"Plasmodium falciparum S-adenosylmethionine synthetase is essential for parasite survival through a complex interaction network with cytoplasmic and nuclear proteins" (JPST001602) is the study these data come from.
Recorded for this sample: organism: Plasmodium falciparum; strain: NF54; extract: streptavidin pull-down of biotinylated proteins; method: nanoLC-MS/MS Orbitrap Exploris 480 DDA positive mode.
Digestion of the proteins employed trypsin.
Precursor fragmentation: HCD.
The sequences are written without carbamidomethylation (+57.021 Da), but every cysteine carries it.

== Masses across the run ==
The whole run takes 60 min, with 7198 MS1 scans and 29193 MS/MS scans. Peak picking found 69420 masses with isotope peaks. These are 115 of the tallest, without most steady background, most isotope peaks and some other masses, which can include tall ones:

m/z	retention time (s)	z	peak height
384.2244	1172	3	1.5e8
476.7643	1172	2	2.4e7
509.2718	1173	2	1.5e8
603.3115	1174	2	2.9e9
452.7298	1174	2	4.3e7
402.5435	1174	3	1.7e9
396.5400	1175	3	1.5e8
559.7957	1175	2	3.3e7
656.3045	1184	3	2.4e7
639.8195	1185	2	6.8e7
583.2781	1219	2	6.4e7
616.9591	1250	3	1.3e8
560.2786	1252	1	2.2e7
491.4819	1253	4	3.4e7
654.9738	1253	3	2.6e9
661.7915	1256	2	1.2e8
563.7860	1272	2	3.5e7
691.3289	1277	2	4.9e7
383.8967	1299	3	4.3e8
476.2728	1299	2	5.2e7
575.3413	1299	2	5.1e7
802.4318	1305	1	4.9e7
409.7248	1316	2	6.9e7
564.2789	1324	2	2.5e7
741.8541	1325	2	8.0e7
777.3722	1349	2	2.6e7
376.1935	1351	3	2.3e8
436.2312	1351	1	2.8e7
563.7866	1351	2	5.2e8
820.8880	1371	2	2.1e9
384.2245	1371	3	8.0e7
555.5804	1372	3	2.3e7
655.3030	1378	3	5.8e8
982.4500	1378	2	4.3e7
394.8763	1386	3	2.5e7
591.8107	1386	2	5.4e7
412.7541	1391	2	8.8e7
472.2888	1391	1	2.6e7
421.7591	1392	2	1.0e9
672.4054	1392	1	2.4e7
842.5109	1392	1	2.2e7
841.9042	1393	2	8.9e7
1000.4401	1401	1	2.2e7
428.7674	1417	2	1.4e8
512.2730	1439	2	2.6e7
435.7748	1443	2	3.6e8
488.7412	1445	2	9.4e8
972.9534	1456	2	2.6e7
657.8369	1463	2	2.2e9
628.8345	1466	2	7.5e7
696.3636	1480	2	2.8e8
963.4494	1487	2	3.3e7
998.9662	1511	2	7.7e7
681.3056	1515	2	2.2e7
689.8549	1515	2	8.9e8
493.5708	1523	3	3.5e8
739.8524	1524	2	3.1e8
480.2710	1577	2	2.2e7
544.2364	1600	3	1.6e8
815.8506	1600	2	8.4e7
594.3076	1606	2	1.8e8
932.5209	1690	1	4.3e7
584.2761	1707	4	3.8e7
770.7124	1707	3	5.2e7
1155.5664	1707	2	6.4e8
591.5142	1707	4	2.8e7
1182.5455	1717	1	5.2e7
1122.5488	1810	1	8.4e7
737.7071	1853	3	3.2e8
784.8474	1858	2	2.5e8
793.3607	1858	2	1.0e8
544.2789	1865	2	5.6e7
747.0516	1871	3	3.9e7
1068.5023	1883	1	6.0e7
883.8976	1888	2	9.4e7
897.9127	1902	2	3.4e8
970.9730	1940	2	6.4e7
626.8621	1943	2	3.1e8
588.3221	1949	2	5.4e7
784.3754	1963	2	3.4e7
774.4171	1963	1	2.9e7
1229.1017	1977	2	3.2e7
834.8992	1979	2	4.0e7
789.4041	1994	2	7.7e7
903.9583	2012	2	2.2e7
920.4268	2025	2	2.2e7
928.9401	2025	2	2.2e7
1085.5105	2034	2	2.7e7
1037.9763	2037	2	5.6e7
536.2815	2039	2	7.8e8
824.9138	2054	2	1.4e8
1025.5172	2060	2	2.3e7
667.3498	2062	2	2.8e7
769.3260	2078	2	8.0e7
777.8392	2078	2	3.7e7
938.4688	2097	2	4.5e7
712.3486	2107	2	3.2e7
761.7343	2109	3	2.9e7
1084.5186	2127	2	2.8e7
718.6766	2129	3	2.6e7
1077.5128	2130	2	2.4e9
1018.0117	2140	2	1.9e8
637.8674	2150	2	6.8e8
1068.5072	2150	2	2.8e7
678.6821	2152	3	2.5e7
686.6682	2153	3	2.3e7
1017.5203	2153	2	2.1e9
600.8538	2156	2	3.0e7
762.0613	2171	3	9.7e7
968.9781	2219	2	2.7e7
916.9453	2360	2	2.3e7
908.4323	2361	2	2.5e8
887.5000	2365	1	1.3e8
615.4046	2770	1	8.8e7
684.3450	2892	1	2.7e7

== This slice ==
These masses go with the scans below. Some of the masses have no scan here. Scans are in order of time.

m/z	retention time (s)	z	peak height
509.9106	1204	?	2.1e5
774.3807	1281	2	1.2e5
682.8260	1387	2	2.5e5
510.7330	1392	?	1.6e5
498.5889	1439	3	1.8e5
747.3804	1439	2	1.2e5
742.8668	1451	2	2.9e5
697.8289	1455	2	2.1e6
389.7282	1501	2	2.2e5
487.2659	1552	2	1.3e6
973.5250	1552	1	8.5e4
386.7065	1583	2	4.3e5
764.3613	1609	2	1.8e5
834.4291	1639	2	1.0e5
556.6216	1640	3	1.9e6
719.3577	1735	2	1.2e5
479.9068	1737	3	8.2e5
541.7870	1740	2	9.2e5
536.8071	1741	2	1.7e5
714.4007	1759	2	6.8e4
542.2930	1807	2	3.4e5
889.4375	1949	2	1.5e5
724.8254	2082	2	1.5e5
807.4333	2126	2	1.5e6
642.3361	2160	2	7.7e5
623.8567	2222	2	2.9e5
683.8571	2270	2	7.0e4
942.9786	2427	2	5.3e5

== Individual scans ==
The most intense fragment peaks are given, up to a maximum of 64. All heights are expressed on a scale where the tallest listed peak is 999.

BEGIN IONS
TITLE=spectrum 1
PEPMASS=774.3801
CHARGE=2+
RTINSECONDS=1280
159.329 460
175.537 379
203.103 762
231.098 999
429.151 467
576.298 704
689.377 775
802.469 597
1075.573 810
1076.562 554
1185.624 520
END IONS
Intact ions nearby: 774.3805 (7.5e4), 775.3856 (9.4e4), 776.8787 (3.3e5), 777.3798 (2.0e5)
Peptide call: TENQSGELLTQAEK
Confidence: 90%
Fragment matches: 231.098 b2, 1075.573 y10, 689.377 y6, 203.103 a2, 576.298 y5, 802.469 y7, 1185.624 y11-18

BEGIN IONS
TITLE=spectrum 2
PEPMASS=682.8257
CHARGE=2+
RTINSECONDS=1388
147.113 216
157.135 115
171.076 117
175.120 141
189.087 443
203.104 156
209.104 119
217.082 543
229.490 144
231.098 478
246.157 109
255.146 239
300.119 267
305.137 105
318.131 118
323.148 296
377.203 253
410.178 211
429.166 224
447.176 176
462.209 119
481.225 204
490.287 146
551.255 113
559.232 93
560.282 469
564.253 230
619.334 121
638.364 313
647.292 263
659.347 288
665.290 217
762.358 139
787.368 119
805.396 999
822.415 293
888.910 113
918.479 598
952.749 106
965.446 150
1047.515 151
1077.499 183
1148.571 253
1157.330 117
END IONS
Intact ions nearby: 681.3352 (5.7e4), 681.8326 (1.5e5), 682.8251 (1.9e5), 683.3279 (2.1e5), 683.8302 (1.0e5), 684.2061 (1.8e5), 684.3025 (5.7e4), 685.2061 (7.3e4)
Peptide call: SETEIGEELTEK
Confidence: 99%
Fragment matches: 805.396 y7, 918.479 y8, 217.082 b2, 231.098 internal ET, 189.087 a2, 300.119 b3-18, 1148.571 y10, 377.203 y3, 429.166 b4-18, 147.113 y1, 447.176 b4, 203.104 internal ET-28, 1047.515 y9, 490.287 y4, 619.334 y5, 318.131 b3

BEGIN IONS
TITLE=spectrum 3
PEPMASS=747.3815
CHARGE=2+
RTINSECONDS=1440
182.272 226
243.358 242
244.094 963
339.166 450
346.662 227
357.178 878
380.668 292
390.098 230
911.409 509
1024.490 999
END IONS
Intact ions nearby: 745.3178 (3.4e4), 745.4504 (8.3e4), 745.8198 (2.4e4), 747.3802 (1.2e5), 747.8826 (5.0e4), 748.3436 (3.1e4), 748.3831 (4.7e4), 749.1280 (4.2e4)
Peptide call: ENLILDNYKEDK
Confidence: 90%
Fragment matches: 1024.490 y8, 244.094 b2, 357.178 b3, 911.409 y7, 339.166 b3-18

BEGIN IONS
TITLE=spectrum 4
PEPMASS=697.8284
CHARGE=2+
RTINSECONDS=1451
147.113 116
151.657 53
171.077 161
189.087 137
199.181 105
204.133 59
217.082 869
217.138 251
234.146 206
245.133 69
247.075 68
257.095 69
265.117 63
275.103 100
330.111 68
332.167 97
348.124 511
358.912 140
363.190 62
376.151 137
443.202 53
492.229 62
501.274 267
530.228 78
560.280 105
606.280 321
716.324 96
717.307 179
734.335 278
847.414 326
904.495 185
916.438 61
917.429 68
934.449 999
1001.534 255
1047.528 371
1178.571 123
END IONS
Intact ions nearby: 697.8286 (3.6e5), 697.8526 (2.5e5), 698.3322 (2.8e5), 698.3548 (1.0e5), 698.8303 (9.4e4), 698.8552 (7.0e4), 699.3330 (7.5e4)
Peptide call: TDMLSLQNEESK
Confidence: 50%
Also possible: TDMLSIQNEESK (50%)
Mass alone cannot separate the I and L versions.
Fragment matches (best match): 934.449 y8, 217.082 b2, 348.124 b3, 1047.528 y9, 847.414 y7, 606.280 y5, 734.335 y6, 217.138 internal ML-28, 234.146 y2, 717.307 y6-17, 189.087 a2, 1178.571 y10, 147.113 y1, 332.167 internal MLS, 716.324 y6-18, 530.228 b5-18, 245.133 internal ML, 247.075 internal DM, 917.429 y8-17, 330.111 b3-18, 363.190 y3, 492.229 y4, 916.438 y8-18, 443.202 b4-18

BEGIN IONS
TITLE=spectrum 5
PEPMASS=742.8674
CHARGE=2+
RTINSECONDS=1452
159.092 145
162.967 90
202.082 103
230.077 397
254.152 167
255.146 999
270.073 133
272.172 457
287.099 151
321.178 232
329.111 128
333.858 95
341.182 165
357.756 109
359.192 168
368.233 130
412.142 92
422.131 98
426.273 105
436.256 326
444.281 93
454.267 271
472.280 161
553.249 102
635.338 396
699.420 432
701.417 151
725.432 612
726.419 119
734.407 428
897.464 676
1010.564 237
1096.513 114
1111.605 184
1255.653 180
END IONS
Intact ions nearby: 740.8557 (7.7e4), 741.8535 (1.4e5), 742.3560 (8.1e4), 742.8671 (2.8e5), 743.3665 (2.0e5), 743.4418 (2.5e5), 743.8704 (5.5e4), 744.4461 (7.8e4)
Peptide call: NDGSTLYVSNLSSK
Confidence: 99%
Fragment matches: 897.464 y8, 734.407 y7, 230.077 b2, 635.338 y6, 1010.564 y9, 321.178 y3, 1111.605 y10, 1255.653 y12, 359.192 y7-17^2+, 287.099 b3, 270.073 b3-17, 202.082 a2

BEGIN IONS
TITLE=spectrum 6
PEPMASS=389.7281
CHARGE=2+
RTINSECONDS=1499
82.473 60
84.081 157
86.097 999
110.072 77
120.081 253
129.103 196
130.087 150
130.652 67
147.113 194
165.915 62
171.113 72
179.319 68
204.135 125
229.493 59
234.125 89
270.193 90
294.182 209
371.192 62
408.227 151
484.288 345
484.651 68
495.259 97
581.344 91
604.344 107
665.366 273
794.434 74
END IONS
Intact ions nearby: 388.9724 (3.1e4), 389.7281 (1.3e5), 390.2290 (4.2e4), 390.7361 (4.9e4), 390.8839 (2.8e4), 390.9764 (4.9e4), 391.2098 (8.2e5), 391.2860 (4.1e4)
Peptide call: IGLSNFK
Confidence: 99%
Fragment matches: 86.097 Imm-L/I, 665.366 y6, 120.081 Imm-F, 294.182 y2, 129.103 y1-18, 147.113 y1, 84.081 Imm-K-17, 408.227 y3, 130.087 y1-17, 495.259 y4, 171.113 b2

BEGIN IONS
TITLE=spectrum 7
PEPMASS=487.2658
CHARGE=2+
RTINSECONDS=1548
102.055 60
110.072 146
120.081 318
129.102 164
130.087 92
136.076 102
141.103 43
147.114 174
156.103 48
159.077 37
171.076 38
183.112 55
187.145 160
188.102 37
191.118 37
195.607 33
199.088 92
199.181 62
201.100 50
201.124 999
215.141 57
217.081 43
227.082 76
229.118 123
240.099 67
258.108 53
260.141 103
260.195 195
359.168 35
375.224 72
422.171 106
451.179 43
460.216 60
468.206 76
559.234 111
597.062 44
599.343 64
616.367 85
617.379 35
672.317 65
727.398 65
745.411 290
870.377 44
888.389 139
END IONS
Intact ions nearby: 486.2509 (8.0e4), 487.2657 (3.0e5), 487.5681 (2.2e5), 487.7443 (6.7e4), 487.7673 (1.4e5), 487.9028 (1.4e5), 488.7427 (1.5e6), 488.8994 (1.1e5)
Peptide call: DIEQLDIK
Confidence: 98%
Fragment matches: 201.124 a2, 745.411 y6, 260.195 y2, 147.114 y1, 129.102 y1-18, 229.118 b2, 130.087 y1-17, 616.367 y5, 468.206 b4-18, 375.224 y3, 240.099 internal EQ-18, 727.398 y6-18, 599.343 y5-17, 102.055 Imm-E, 258.108 internal EQ

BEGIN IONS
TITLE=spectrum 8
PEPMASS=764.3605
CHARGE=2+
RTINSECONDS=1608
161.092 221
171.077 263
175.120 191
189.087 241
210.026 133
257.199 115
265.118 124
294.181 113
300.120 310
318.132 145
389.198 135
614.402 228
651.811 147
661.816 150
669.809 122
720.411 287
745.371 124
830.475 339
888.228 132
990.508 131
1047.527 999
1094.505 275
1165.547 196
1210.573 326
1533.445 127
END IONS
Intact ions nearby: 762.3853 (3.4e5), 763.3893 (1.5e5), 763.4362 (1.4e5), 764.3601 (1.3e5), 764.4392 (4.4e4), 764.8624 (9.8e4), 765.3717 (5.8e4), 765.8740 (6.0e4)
Peptide call: TSEYGCTDVNILR
Confidence: 99%
Fragment matches: 1047.527 y9, 830.475 y7, 300.120 b3-18, 171.077 b2-18, 189.087 b2, 614.402 y5, 161.092 a2, 175.120 y1, 661.816 y11-17^2+, 318.132 b3, 990.508 y8

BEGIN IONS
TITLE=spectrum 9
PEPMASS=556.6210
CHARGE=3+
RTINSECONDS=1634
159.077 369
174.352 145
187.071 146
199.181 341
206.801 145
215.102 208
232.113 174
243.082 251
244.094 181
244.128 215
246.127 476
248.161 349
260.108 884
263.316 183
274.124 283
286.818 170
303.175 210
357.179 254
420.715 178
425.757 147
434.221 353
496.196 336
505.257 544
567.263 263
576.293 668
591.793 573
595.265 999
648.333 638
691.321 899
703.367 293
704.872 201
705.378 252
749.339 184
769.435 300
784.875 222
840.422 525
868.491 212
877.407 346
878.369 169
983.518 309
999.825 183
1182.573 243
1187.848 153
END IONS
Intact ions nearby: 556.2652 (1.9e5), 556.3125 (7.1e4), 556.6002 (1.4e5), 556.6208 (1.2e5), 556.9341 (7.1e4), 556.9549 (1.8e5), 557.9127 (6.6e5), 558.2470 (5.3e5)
Peptide call: VCILGDAVHVEEAQK
Confidence: 90%
Fragment matches: 260.108 b2, 648.333 y12^2+, 591.793 y11^2+, 840.422 y7, 703.367 y6, 357.179 internal LGDA, 705.378 y13^2+ 13C, 1182.573 y11, 784.875 y14^2+, 704.872 y13^2+, 244.094 internal GDA, 420.715 y7^2+, 232.113 a2
Probably mixed in: DWHGVPGQVDAAMAGR/3 at m/z 556.26, with 303.175 y3, 434.221 y4, 496.196 b4, 505.257 y5, 576.293 y6, 595.265 b5, 691.321 y7, 749.339 b7

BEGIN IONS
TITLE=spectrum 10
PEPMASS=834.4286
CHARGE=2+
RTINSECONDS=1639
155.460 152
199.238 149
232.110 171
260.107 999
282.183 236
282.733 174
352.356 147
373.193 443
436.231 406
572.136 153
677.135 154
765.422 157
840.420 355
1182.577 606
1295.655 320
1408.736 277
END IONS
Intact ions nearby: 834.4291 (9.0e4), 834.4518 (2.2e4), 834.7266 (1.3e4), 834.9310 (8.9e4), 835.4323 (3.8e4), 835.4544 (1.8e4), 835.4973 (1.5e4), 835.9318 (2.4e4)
Same neutral mass as scan 9, in a different charge state and at about the same time. Recurring here: that scan's b2, y7 and y11.
Peptide call: VCILGDAVHVEEAQK
Confidence: 90%
Fragment matches: 260.107 b2, 1182.577 y11, 373.193 b3, 840.420 y7, 1295.655 y12, 1408.736 y13, 232.110 a2

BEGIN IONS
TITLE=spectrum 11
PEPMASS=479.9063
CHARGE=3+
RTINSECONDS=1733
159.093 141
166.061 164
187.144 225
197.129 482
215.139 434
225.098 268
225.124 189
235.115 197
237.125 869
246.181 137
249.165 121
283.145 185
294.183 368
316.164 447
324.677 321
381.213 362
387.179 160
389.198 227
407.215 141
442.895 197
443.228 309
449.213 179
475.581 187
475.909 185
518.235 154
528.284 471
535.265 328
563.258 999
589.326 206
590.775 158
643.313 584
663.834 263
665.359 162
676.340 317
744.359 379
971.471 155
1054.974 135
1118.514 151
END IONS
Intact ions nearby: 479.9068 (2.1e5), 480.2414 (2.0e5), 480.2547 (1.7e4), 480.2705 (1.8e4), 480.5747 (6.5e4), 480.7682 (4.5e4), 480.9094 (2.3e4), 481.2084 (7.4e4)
Peptide call: ELSHNITDFSFK
Confidence: 99%
Fragment matches: 563.258 b5-18, 643.313 y5, 528.284 y4, 215.139 a2, 744.359 y6, 294.183 y2, 381.213 y3, 676.340 b6-18, 225.098 internal SH, 389.198 b7-18^2+, 225.124 b2-18, 449.213 b4-18

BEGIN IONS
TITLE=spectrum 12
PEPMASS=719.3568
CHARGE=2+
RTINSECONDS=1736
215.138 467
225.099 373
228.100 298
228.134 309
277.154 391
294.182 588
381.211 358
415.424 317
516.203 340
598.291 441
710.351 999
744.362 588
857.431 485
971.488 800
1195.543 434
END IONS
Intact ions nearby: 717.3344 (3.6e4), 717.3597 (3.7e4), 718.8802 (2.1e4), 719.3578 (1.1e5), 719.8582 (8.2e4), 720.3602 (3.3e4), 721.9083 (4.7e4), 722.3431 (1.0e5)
Same neutral mass as scan 11, at another charge and at about the same time. Shared peaks include that scan's y2, y3 and y6.
Peptide call: ELSHNITDFSFK
Confidence: 99%
Fragment matches: 710.351 p-18^2+, 971.488 y8, 294.182 y2, 744.362 y6, 857.431 y7, 215.138 a2, 598.291 y10^2+, 277.154 y2-17, 225.099 internal SH, 381.211 y3, 228.134 internal NI

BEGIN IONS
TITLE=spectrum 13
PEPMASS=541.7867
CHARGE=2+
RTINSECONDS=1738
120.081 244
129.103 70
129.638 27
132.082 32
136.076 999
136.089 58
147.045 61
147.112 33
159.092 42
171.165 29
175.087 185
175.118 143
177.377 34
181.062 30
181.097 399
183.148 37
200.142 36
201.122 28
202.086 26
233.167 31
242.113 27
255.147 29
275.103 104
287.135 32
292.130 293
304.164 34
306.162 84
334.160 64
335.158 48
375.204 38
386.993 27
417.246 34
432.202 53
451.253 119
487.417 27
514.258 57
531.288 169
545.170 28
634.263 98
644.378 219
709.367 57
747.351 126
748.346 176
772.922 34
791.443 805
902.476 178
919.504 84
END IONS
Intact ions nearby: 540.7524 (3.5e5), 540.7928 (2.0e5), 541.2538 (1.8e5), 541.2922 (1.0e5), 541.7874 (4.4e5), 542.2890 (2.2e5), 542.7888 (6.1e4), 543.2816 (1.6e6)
Peptide call: YQFINIER
Confidence: 99%
Fragment matches: 136.076 Imm-Y, 791.443 y6, 292.130 b2, 120.081 Imm-F, 644.378 y5, 902.476 y7-17, 531.288 y4, 175.118 y1, 451.253 y7-18^2+, 275.103 b2-17, 919.504 y7, 514.258 y4-17, 375.204 internal FIN, 417.246 y3, 304.164 y2, 287.135 y2-17

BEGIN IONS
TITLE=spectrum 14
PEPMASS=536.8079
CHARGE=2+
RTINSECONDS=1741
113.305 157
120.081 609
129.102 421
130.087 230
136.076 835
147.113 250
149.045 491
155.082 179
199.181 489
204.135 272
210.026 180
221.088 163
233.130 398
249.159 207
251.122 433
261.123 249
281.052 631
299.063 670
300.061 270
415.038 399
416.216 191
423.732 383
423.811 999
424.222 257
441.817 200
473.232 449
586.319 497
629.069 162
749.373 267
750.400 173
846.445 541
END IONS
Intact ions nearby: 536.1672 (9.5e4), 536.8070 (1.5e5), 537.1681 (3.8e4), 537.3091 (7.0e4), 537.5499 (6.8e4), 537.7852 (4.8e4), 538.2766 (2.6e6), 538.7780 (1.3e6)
Peptide call: ILPYLGPDGK
Confidence: 99%
Fragment matches: 136.076 Imm-Y, 846.445 y8, 586.319 y6, 199.181 a2, 473.232 y5, 129.102 y1-18, 204.135 y2, 749.373 y7, 147.113 y1, 130.087 y1-17, 416.216 y4

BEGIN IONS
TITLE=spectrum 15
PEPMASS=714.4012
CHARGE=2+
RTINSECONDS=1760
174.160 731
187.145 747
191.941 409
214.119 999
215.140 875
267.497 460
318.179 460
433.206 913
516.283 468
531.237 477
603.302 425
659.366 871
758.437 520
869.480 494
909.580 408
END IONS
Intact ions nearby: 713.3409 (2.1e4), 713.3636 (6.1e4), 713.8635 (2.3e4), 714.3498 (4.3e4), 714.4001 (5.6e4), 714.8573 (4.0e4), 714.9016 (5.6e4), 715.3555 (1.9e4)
Peptide call: VNTNLQVILN[+0.9840]GGGK
Confidence: 90%
Fragment matches: 214.119 b2, 433.206 y5, 659.366 y7, 758.437 y8, 869.480 y9-17, 318.179 y4

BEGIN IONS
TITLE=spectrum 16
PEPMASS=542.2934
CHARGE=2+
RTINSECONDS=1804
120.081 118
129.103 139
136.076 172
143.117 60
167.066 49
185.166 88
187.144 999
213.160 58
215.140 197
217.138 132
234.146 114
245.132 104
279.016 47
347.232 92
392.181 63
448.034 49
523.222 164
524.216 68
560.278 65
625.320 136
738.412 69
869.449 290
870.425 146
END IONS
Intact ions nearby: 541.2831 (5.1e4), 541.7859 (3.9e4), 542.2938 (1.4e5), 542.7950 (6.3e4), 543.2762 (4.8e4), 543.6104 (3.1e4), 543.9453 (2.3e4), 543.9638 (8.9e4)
Peptide call: TIMIYDISK
Confidence: 99%
Fragment matches: 187.144 a2, 869.449 y7, 215.140 b2, 136.076 Imm-Y, 523.222 internal MIYD, 129.103 y1-18, 625.320 y5, 217.138 internal IM-28, 234.146 y2, 245.132 internal IM, 347.232 y3, 738.412 y6

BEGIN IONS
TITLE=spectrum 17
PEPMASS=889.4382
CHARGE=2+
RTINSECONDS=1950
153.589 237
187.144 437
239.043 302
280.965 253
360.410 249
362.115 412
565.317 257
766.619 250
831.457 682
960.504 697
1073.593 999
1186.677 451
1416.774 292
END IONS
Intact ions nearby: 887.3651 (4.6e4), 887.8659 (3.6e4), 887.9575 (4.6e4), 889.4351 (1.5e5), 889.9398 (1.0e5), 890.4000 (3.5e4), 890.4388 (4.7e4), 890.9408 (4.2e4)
Peptide call: NSCETLLESEQNLLK
Confidence: 90%
Fragment matches: 1073.593 y9, 960.504 y8, 831.457 y7, 1186.677 y10, 362.115 b3, 1416.774 y12

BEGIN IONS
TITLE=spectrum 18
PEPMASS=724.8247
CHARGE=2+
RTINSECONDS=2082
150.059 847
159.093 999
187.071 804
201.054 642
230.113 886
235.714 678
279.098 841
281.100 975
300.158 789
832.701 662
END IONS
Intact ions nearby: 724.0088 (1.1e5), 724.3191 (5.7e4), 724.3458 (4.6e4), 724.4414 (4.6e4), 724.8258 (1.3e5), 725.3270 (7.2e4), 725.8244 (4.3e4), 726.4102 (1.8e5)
Peptide call: DALENIDPATQMM
Confidence: 85%
Fragment matches: 281.100 y2, 230.113 internal TQ, 150.059 y1, 187.071 b2, 300.158 b3

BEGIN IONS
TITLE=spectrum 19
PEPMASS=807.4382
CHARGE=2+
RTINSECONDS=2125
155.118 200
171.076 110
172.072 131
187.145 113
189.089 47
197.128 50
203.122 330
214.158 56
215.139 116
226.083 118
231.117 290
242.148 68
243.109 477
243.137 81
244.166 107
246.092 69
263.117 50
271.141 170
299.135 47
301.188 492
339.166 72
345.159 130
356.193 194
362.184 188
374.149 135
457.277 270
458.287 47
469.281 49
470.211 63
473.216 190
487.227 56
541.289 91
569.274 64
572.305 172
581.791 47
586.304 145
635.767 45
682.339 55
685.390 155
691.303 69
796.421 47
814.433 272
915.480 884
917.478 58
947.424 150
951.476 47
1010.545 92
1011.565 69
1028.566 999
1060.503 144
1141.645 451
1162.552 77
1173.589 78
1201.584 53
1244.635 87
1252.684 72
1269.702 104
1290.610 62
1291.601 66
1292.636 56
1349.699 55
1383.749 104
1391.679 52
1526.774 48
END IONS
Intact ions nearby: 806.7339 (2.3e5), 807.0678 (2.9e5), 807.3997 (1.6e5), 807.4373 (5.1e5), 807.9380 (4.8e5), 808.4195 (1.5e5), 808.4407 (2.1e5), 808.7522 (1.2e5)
Peptide call: VMNQLLTEIDGVGPK
Confidence: 99%
Fragment matches: 1028.566 y10, 915.480 y9, 301.188 y3, 243.109 internal NQ, 1141.645 y11, 203.122 a2, 231.117 b2, 814.433 y8, 457.277 y5, 356.193 internal NQL, 473.216 b4, 572.305 y6, 685.390 y7, 586.304 b5, 374.149 internal MNQ, 345.159 b3, 215.139 internal LT, 187.145 internal LT-28, 244.166 y2, 1269.702 y12, 1383.749 y13, 1010.545 y10-18, 1252.684 y12-17, 246.092 internal MN, 242.148 internal QL, 569.274 b5-17, 214.158 internal QL-28, 197.128 internal LT-18, 469.281 internal NQLL, 796.421 y8-18
Probably mixed in: GNVVAILGAQWGDEGK/2 at m/z 807.42, with 172.072 b2, 271.141 b3, 691.303 y6, 947.424 y9, 1060.503 y10, 1173.589 y11, 1244.635 y12

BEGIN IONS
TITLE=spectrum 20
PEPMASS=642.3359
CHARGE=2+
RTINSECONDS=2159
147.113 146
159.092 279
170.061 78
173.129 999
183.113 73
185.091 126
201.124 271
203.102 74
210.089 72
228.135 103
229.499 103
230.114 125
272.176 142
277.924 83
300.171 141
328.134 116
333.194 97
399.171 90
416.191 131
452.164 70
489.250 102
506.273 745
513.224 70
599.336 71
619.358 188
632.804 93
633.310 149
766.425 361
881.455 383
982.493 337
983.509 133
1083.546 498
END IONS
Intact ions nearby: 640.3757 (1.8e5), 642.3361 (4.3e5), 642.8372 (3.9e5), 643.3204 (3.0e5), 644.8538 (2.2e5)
Peptide call: SITTDFIPSFR
Confidence: 99%
Fragment matches: 173.129 a2, 506.273 y4, 1083.546 y9, 881.455 y7, 766.425 y6, 982.493 y8, 201.124 b2, 619.358 y5, 185.091 internal PS, 489.250 y4-17, 203.102 internal TT, 183.113 b2-18

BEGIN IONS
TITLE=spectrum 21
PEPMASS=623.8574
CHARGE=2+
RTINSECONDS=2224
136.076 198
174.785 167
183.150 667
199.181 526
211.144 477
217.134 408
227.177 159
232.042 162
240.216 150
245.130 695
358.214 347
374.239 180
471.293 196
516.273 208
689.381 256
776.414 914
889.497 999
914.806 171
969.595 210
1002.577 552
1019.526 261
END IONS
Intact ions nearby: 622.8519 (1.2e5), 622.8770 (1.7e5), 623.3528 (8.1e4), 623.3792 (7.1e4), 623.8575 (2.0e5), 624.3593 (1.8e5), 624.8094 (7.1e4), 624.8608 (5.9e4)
Peptide call: FPIISISDLNK
Confidence: 99%
Fragment matches: 889.497 y8, 776.414 y7, 245.130 b2, 183.150 internal PI-28, 1002.577 y9, 211.144 internal PI, 217.134 a2, 358.214 b3, 689.381 y6, 471.293 b4, 374.239 y3

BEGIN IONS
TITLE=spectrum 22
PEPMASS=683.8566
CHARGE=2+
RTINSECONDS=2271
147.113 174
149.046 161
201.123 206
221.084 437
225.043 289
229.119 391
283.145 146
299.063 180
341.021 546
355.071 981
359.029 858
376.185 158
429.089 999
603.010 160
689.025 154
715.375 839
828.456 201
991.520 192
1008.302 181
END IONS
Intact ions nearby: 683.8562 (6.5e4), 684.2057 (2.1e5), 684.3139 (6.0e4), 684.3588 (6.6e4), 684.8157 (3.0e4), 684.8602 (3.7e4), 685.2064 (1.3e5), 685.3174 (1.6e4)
Peptide call: DIFYLPSLNER
Confidence: 90%
Fragment matches: 715.375 y6, 229.119 b2, 201.123 a2, 828.456 y7, 991.520 y8, 376.185 b3

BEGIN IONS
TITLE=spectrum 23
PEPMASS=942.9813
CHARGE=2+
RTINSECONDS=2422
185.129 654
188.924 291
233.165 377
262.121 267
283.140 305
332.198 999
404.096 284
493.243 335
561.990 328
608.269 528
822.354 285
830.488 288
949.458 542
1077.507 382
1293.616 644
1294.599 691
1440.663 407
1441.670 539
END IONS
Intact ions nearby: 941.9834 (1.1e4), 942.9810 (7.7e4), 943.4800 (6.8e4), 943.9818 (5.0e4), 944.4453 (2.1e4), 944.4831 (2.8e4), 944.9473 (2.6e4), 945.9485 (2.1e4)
Peptide call: ALFLFSEQELVDCSVK
Confidence: 99%
Fragment matches: 332.198 b3, 185.129 b2, 1293.616 y11, 949.458 y8, 1441.670 y12 13C, 608.269 y5, 1440.663 y12, 1077.507 y9, 493.243 y4

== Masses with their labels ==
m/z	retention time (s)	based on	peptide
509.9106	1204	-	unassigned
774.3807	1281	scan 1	TENQSGELLTQAEK
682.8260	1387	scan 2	SETEIGEELTEK
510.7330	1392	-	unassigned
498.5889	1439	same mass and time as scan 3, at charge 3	ENLILDNYKEDK
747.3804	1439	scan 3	ENLILDNYKEDK
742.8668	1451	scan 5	NDGSTLYVSNLSSK
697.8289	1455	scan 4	TDMLSLQNEESK (I or L uncertain)
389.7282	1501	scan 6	IGLSNFK
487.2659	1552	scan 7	DIEQLDIK
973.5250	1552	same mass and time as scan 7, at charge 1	DIEQLDIK
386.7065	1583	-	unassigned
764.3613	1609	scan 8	TSEYGCTDVNILR
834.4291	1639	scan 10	VCILGDAVHVEEAQK
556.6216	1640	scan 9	VCILGDAVHVEEAQK
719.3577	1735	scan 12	ELSHNITDFSFK
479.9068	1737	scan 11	ELSHNITDFSFK
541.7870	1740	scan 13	YQFINIER
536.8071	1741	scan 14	ILPYLGPDGK
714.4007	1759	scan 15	VNTNLQVILN[+0.9840]GGGK
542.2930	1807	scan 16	TIMIYDISK
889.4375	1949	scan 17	NSCETLLESEQNLLK
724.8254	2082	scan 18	DALENIDPATQMM
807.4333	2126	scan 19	VMNQLLTEIDGVGPK
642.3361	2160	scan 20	SITTDFIPSFR
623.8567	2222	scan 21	FPIISISDLNK
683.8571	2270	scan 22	DIFYLPSLNER
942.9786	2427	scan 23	ALFLFSEQELVDCSVK